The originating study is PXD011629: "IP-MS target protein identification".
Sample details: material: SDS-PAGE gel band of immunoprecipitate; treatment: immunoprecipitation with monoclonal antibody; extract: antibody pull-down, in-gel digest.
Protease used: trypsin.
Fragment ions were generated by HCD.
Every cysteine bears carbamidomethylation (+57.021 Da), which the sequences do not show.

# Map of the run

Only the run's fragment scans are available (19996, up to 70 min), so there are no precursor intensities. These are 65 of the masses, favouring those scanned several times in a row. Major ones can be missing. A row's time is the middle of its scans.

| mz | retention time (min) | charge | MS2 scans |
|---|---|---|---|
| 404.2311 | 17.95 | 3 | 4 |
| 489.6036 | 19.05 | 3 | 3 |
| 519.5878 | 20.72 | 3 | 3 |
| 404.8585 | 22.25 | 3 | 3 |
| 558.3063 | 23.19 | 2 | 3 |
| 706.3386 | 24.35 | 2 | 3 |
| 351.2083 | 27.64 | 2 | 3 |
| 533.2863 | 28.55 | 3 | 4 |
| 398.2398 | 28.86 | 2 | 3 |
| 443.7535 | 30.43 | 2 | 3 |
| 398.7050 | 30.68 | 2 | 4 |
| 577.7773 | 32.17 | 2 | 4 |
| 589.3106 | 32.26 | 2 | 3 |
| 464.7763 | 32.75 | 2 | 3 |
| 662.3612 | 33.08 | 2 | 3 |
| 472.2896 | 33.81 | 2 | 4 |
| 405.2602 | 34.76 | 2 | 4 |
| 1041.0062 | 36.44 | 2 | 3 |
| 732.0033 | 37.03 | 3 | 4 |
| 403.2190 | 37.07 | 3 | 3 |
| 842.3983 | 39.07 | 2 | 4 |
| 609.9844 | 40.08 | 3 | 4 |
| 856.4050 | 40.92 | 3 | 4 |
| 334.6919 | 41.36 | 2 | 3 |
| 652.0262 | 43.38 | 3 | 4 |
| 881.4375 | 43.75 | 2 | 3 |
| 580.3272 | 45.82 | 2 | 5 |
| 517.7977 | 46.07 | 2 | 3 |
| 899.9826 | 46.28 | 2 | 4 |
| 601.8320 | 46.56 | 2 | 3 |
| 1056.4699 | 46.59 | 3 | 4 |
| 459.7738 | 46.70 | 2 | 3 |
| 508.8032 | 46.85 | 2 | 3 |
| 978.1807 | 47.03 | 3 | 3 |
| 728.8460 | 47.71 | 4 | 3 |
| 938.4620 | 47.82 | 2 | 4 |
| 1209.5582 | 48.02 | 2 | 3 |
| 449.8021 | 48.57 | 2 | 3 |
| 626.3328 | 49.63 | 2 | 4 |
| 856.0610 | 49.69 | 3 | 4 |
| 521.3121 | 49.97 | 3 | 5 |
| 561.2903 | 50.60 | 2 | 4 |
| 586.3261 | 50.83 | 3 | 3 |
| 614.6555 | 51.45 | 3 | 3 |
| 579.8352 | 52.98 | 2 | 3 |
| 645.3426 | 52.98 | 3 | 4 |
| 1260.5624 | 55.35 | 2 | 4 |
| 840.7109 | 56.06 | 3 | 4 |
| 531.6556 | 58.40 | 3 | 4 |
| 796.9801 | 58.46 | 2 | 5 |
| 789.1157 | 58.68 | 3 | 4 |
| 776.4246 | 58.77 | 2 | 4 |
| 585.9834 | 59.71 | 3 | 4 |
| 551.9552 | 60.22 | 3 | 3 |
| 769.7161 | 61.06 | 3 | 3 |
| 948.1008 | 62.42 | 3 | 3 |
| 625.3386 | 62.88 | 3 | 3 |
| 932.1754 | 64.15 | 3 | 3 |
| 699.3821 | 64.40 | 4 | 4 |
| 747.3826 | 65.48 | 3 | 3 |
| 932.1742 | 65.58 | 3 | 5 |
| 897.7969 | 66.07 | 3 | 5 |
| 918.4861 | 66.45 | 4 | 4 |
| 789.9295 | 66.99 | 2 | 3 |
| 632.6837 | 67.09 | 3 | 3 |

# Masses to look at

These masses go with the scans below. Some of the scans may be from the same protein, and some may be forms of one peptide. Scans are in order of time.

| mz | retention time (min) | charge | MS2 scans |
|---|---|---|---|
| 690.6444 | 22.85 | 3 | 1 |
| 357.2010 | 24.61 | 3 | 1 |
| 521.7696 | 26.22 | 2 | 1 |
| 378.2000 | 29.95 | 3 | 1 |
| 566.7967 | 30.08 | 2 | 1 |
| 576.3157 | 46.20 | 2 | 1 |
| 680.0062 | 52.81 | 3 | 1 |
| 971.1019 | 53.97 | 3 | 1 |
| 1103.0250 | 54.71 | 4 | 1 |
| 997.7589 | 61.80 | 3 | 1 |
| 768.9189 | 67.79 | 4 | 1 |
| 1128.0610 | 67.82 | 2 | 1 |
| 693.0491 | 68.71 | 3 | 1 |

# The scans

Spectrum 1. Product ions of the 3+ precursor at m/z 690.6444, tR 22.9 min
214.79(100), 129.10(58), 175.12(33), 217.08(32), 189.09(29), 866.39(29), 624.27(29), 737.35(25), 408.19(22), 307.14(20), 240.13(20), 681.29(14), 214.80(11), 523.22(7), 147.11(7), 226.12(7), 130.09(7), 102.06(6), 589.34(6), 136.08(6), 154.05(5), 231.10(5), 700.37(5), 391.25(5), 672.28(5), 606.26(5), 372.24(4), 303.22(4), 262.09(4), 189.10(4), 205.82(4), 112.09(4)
Peak labels:
mz,ion
147.11,y1
307.14,y2
408.19,y3
523.22,y4
624.27,y5
737.35,y6
866.39,y7
217.08,b2
129.10,y1-H2O
130.09,y1-NH3
606.26,y5-H2O
189.09,a2
231.10,ET internal
262.09,TC internal
102.06,immonium E
Candidates:
#1 SEEKETEENKELTDTCK | 0.99

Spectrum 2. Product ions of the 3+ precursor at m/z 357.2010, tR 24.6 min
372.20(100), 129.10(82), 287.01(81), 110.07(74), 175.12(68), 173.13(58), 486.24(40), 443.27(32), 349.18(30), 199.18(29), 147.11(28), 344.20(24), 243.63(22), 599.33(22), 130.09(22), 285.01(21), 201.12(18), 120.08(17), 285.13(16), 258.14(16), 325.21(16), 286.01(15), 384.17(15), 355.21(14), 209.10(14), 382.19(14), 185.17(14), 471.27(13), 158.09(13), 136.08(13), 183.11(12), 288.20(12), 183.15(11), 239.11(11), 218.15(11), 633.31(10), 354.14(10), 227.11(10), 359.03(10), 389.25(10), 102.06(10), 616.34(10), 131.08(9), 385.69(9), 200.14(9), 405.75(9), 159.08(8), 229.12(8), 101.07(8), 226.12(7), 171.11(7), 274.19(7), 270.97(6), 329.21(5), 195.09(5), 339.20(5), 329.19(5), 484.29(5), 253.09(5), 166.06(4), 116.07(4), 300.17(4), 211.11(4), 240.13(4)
Peak labels:
mz,ion
147.11,y1
218.15,y2
355.21,y3
599.33,y5
300.17,y5^2+
158.09,b3^2+
372.20,b4
471.27,b5
129.10,y1-H2O
130.09,y1-NH3
200.14,y2-H2O
201.12,y2-NH3
227.11,b2-NH3
344.20,a4
443.27,a5
382.19,PFH internal
110.07,immonium H
120.08,immonium F
Candidates:
#1 RSAGVPFHAK | 0.99

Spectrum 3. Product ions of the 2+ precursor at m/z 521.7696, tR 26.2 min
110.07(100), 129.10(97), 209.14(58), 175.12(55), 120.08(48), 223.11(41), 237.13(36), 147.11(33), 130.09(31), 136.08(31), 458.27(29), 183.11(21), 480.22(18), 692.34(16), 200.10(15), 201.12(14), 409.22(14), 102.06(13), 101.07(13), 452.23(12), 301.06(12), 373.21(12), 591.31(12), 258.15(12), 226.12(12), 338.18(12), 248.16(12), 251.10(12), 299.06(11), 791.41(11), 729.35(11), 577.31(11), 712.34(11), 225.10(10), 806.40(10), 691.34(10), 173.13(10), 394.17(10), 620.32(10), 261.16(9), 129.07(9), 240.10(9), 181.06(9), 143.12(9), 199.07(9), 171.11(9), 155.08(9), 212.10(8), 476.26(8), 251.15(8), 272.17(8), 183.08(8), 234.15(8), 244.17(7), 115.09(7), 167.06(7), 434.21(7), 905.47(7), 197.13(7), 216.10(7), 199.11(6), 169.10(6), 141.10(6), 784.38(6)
Peak labels: no assignments
Candidates: none found

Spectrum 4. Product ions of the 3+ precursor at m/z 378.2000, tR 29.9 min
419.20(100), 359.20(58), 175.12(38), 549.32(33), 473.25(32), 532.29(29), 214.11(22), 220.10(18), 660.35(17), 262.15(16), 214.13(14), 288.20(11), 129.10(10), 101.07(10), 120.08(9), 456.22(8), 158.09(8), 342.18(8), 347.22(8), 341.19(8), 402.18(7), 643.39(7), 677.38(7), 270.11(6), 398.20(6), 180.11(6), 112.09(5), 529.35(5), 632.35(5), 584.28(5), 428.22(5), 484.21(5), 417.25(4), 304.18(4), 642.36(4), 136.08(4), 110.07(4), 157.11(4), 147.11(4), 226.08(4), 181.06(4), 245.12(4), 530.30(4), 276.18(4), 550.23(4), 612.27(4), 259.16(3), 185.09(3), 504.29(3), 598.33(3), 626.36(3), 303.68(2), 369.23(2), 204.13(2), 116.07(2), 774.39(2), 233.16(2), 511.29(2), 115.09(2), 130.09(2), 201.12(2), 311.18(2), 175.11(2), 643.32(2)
Peak labels:
mz,ion
175.12,y1
262.15,y2
359.20,y3
180.11,y3^2+
473.25,y4
304.18,b2
419.20,b3
532.29,b4
660.35,b5
774.39,b6
157.11,y1-H2O
158.09,y1-NH3
245.12,y2-NH3
341.19,y3-H2O
342.18,y3-NH3
456.22,y4-NH3
584.28,y5-NH3
402.18,b3-NH3
643.32,b5-NH3
276.18,a2
504.29,a4
632.35,a5
185.09,PS internal
101.07,immonium Q
112.09,immonium R-NH3
120.08,immonium F
Candidates:
#1 RFDLQNPSR | 0.99

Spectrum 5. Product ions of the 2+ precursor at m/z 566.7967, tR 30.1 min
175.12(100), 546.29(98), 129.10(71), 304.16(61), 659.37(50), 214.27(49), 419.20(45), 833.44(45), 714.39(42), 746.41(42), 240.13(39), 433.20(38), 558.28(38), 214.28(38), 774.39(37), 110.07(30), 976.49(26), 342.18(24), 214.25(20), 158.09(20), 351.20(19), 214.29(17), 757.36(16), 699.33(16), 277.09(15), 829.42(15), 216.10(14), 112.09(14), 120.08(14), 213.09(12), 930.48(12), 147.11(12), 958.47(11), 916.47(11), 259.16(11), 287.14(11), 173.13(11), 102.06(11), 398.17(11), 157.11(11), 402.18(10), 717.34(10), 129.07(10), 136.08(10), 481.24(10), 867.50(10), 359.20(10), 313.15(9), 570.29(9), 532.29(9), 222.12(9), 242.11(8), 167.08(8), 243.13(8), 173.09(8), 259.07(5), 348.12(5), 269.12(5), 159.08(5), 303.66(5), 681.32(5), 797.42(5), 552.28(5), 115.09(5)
Same neutral mass as scan 4, in a different charge state and at about the same time. Recurring here: that scan's b3, b4, b6, y1 and y3.
Peak labels:
mz,ion
175.12,y1
359.20,y3
714.39,y6
829.42,y7
976.49,y8
419.20,b3
532.29,b4
774.39,b6
958.47,b8
157.11,y1-H2O
158.09,y1-NH3
342.18,y3-NH3
402.18,b3-NH3
757.36,b6-NH3
930.48,a8
558.28,precursor-NH3^2+
112.09,immonium R-NH3
120.08,immonium F
Candidates:
#1 RFDLQNPSR | 0.99

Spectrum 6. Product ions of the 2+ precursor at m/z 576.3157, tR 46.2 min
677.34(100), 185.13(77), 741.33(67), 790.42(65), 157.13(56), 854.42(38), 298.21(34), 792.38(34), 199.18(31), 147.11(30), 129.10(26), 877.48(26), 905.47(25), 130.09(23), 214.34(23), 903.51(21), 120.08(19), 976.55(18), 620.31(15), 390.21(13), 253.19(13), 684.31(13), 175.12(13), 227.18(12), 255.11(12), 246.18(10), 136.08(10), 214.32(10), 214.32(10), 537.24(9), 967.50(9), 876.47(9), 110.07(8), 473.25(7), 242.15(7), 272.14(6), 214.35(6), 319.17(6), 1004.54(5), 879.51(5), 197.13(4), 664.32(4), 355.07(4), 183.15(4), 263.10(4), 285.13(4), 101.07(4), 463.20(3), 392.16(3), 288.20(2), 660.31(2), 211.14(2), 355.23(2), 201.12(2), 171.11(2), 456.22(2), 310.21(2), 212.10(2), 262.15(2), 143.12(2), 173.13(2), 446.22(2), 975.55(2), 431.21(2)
Peak labels:
mz,ion
175.12,y1
262.15,y2
319.17,y3
390.21,y4
537.24,y5
684.31,y6
741.33,y7
854.42,y8
967.50,y9
185.13,b2
298.21,b3
473.25,y5-CH4SO
620.31,y6-CH4SO
677.34,y7-CH4SO
790.42,y8-CH4SO
903.51,y9-CH4SO
157.13,a2
120.08,immonium F
Candidates:
#1 ALILGFM(+15.99)AGSR | 0.99

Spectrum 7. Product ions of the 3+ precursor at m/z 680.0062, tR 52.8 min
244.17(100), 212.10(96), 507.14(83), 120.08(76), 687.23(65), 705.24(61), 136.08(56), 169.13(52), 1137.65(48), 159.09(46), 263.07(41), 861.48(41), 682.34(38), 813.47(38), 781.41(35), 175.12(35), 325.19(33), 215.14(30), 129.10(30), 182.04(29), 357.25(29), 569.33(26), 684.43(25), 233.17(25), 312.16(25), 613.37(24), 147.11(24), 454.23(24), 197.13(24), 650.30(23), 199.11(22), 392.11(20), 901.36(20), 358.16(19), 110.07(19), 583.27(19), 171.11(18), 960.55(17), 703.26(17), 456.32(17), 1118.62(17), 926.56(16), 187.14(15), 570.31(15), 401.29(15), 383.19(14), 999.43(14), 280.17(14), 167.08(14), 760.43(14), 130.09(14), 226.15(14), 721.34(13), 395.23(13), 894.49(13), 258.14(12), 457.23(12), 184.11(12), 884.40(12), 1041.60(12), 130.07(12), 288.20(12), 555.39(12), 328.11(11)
Peak labels:
mz,ion
147.11,y1
244.17,y2
357.25,y3
456.32,y4
555.39,y5
684.43,y6
813.47,y7
926.56,y8
1137.65,y10
569.33,y10^2+
263.07,b2
392.11,b3
507.14,b4
705.24,b6
901.36,b8
129.10,y1-H2O
130.09,y1-NH3
226.15,y2-H2O
328.11,b3-CH4SO
687.23,b6-H2O
325.19,PNI internal
358.16,EEV internal
395.23,PTPV internal
454.23,PNIE internal
457.23,EEVV internal
583.27,PNIEE internal
682.34,PNIEEV internal
Candidates:
#1 DM(+15.99)EDPTPVPNIEEVVLPK | 0.99

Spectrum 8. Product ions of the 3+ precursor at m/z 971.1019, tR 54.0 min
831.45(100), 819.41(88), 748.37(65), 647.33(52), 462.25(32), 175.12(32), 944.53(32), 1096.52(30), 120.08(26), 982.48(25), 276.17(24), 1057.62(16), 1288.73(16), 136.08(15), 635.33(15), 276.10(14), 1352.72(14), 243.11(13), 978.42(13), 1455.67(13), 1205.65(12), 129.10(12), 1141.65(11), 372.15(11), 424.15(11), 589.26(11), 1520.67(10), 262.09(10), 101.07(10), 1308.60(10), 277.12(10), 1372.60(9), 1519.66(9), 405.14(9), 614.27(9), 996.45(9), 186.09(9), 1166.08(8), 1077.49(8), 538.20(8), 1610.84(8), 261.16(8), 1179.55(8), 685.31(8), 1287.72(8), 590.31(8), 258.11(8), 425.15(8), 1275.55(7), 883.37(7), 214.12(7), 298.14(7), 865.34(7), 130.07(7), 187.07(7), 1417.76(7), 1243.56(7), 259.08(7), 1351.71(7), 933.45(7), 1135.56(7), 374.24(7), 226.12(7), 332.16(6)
Peak labels:
mz,ion
175.12,y1
276.17,y2
462.25,y3
590.31,y4
647.33,y5
748.37,y6
819.41,y7
982.48,y8
1096.52,y9
1243.56,y10
1372.60,y11
1519.66,y12
187.07,b2
372.15,b4
865.34,b9
978.42,b10
1077.49,b11
1179.55,y10-CH4SO
1308.60,y11-CH4SO
1455.67,y12-CH4SO
1275.55,b13-H2O
186.09,GQ internal
243.11,GQG internal
262.09,M(+15.99)N internal
277.12,FE internal
424.15,FEM(+15.99) internal
425.15,M(+15.99)NY internal
538.20,FEM(+15.99)N internal
101.07,immonium Q
120.08,immonium F
136.08,immonium Y
1520.67,y12 isotope
Candidates:
#1 ADGQGSTTM(+15.99)LVDTVFEM(+15.99)NYATGQWTR | 0.99

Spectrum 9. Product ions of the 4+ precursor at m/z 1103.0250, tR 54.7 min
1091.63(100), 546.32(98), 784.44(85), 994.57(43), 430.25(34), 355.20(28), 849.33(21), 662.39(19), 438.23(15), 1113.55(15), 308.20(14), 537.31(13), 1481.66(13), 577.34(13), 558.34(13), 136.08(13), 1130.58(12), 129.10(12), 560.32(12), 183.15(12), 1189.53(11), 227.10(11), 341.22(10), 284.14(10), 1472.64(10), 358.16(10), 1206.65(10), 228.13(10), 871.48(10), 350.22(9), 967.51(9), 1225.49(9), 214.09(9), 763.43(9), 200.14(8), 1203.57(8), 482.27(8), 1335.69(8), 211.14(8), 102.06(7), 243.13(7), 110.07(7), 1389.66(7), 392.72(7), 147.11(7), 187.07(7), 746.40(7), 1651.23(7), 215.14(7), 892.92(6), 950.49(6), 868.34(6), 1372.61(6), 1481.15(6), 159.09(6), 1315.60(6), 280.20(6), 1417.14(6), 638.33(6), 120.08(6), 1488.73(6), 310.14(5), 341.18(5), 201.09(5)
Peak labels:
mz,ion
147.11,y1
430.25,y3
558.34,y4
784.44,y6
392.72,y6^2+
994.57,y8
1091.63,y9
546.32,y9^2+
1206.65,y10
1335.69,y11
228.13,b2
341.22,b3
577.34,b5
763.43,b6
967.51,b8
1130.58,b9
1481.15,b25^2+
129.10,y1-H2O
537.31,y9-H2O^2+
560.32,b5-NH3
746.40,b6-NH3
950.49,b8-NH3
1113.55,b9-NH3
1372.61,b23-NH3^2+
1472.64,b25-NH3^2+
1651.23,b28-NH3^2+
200.14,a2
183.15,PI-CO internal
187.07,DA internal
201.09,AE internal
211.14,PI internal
215.14,EI-CO internal
227.10,PE internal
243.13,EI internal
284.14,PW internal
308.20,PPI internal
310.14,DPP internal
350.22,LVH internal
355.20,PEK internal
358.16,IED internal
638.33,PEKPW internal
662.39,PPIPEK internal
102.06,immonium E
110.07,immonium H
120.08,immonium F
136.08,immonium Y
159.09,immonium W
1481.66,b25^2+ isotope
Candidates:
#1 QVLVHWGFYPDSYDTWVHSNDVDAEIEDPPIPEKPWK | 0.90

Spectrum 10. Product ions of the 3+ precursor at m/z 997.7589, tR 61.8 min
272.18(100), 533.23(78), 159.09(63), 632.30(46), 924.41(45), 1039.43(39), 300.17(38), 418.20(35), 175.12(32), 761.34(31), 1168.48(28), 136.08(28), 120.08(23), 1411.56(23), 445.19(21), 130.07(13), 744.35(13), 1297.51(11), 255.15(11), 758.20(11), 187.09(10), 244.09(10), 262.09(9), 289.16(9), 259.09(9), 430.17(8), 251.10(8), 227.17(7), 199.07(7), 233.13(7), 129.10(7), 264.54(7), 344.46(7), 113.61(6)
Peak labels:
mz,ion
175.12,y1
289.16,y2
418.20,y3
533.23,y4
632.30,y5
761.34,y6
924.41,y7
1039.43,y8
1168.48,y9
1297.51,y10
1411.56,y11
300.17,b2
744.35,b6
272.18,a2
227.17,IL internal
244.09,NE internal
259.09,EE internal
262.09,M(+15.99)N internal
430.17,NEW internal
445.19,LDTD internal
120.08,immonium F
136.08,immonium Y
159.09,immonium W
Candidates:
#1 WILDTDIFNEWM(+15.99)NEEDYEVDENR | 0.99

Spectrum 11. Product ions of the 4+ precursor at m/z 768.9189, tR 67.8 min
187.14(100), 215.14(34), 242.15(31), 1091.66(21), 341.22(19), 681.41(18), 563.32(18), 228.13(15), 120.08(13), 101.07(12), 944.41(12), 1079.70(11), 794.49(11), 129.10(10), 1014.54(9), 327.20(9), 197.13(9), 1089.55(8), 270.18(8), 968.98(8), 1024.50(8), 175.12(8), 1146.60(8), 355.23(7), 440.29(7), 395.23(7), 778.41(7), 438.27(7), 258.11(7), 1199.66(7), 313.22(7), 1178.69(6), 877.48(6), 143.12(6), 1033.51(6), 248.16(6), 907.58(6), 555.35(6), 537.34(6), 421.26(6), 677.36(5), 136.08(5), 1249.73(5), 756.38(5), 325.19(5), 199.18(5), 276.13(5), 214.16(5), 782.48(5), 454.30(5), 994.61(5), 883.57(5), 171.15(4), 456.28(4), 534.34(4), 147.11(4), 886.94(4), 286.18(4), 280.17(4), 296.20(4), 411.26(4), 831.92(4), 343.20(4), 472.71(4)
Peak labels:
mz,ion
147.11,y1
248.16,y2
395.23,y3
563.32,y5
677.36,y6
778.41,y7
877.48,y8
1014.54,y9
1199.66,y11
968.98,y17^2+
1089.55,y19^2+
215.14,b2
286.18,b3
343.20,b4
456.28,b5
555.35,b6
782.48,b8
129.10,y1-H2O
886.94,y16-NH3^2+
1024.50,y18-NH3^2+
197.13,b2-H2O
325.19,b4-H2O
438.27,b5-H2O
537.34,b6-H2O
187.14,a2
214.16,QL-CO internal
228.13,VQ internal
242.15,QL internal
258.11,QE internal
270.18,GLV internal
276.13,QF internal
327.20,VVQ internal
341.22,VQL internal
355.23,QLL internal
440.29,LVVQ internal
454.30,VQLL internal
101.07,immonium Q
120.08,immonium F
Candidates:
#1 TLAGLVVQLLQFQEDAFGKHVTNPAFTK | 0.99

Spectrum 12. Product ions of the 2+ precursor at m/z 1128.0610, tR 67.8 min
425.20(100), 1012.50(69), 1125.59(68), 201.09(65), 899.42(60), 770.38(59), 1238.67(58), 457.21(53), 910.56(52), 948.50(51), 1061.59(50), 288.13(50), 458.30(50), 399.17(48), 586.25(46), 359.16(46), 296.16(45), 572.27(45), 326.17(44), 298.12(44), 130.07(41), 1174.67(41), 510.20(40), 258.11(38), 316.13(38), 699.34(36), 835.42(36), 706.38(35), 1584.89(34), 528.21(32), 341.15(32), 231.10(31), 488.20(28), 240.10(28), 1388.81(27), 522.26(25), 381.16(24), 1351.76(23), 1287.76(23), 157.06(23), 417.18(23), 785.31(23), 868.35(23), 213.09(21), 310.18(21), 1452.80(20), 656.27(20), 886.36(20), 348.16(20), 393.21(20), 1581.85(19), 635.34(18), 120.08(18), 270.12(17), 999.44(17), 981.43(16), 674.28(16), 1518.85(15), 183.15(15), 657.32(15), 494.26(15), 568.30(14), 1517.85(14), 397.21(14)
Peak labels:
mz,ion
310.18,y2
457.21,y3
586.25,y4
699.34,y5
770.38,y6
899.42,y7
1012.50,y8
1125.59,y9
1238.67,y10
1351.76,y11
1452.80,y12
1581.85,y13
316.13,b2
417.18,b3
674.28,b5
393.21,y3-CH4SO
522.26,y4-CH4SO
635.34,y5-CH4SO
706.38,y6-CH4SO
835.42,y7-CH4SO
948.50,y8-CH4SO
1061.59,y9-CH4SO
1174.67,y10-CH4SO
1287.76,y11-CH4SO
1388.81,y12-CH4SO
1517.85,y13-CH4SO
298.12,b2-H2O
399.17,b3-H2O
528.21,b4-H2O
656.27,b5-H2O
785.31,b6-H2O
886.36,b7-H2O
999.44,b8-H2O
288.13,a2
341.15,TEQ-H2O internal
359.16,TEQ internal
488.20,TEQE internal
1518.85,y13-CH4SO isotope
Candidates:
#1 EWTEQETLLLLEALEM(+15.99)YK | 0.99

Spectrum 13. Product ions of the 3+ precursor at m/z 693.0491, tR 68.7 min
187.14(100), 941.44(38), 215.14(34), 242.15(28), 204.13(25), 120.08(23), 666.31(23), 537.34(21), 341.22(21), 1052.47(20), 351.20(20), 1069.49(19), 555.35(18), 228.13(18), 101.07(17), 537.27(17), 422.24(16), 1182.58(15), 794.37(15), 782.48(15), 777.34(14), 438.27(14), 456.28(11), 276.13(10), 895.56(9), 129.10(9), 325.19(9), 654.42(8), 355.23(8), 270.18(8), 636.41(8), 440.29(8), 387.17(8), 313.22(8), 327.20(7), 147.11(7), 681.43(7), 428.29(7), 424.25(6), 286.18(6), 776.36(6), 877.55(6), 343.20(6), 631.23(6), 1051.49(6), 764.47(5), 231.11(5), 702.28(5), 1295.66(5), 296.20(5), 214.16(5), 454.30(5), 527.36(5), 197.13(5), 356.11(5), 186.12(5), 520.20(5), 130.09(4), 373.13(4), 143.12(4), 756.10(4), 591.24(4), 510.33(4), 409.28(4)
Against scan 11, this peptide measures about 995.52 Da lighter. Recurring here: scan 11's b2, b3, b4, b5, b6, b8 and y1. Shifted by that mass: scan 11's y11 to 204.13 (y2 here).
Peak labels:
mz,ion
147.11,y1
204.13,y2
351.20,y3
422.24,y4
537.27,y5
666.31,y6
794.37,y7
941.44,y8
1069.49,y9
1182.58,y10
1295.66,y11
215.14,b2
286.18,b3
343.20,b4
456.28,b5
555.35,b6
654.42,b7
782.48,b8
895.56,b9
129.10,y1-H2O
130.09,y1-NH3
186.12,y2-H2O
776.36,y7-H2O
777.34,y7-NH3
1051.49,y9-H2O
1052.47,y9-NH3
197.13,b2-H2O
325.19,b4-H2O
438.27,b5-H2O
537.34,b6-H2O
636.41,b7-H2O
764.47,b8-H2O
877.55,b9-H2O
187.14,a2
428.29,a5
527.36,a6
214.16,QL-CO internal
228.13,VQ internal
242.15,QL internal
270.18,GLV internal
276.13,QF internal
327.20,VVQ internal
341.22,VQL internal
355.23,QLL internal
373.13,QED internal
440.29,LVVQ internal
454.30,VQLL internal
520.20,FQED internal
101.07,immonium Q
120.08,immonium F
Candidates:
#1 TLAGLVVQLLQFQEDAFGK | 0.99

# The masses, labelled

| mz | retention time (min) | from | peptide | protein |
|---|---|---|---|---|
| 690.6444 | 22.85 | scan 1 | SEEKETEENKELTDTCK | SMARCC1 |
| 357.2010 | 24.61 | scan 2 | RSAGVPFHAK | NELFA |
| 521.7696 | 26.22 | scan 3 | unlabelled | - |
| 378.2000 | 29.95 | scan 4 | RFDLQNPSR | SMARCC1 |
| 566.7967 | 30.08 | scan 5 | RFDLQNPSR | SMARCC1 |
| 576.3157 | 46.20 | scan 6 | ALILGFM(+15.99)AGSR | NELFA |
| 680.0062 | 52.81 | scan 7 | DM(+15.99)EDPTPVPNIEEVVLPK | SMARCC1 |
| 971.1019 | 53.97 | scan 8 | ADGQGSTTM(+15.99)LVDTVFEM(+15.99)NYATGQWTR | NELFA |
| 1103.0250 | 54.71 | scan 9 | QVLVHWGFYPDSYDTWVHSNDVDAEIEDPPIPEKPWK | SMARCC1 |
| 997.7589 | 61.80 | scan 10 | WILDTDIFNEWM(+15.99)NEEDYEVDENR | SMARCC1 |
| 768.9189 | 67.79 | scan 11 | TLAGLVVQLLQFQEDAFGKHVTNPAFTK | SMARCC1 |
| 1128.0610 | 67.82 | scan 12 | EWTEQETLLLLEALEM(+15.99)YK | SMARCC1 (or a close relative) |
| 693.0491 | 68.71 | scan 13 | TLAGLVVQLLQFQEDAFGK | SMARCC1 |

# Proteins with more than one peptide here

- Scans 1, 4, 5, 7, 9, 10, 11, 12 and 13: 8 peptides of SWI/SNF complex subunit SMARCC1 (SMARCC1, Q92922, Homo sapiens). These scans cover residues 76-103, 136-144, 228-264, 269-291, 370-387, 622-639 and 830-846 of its 1105 residues. 1 of the peptides could also come from a close relative.
- Scans 2, 6 and 8: 3 peptides of Negative elongation factor A (NELFA, Q9H3P2, Homo sapiens). These scans cover residues 191-200, 457-467 and 492-517 of its 528 residues.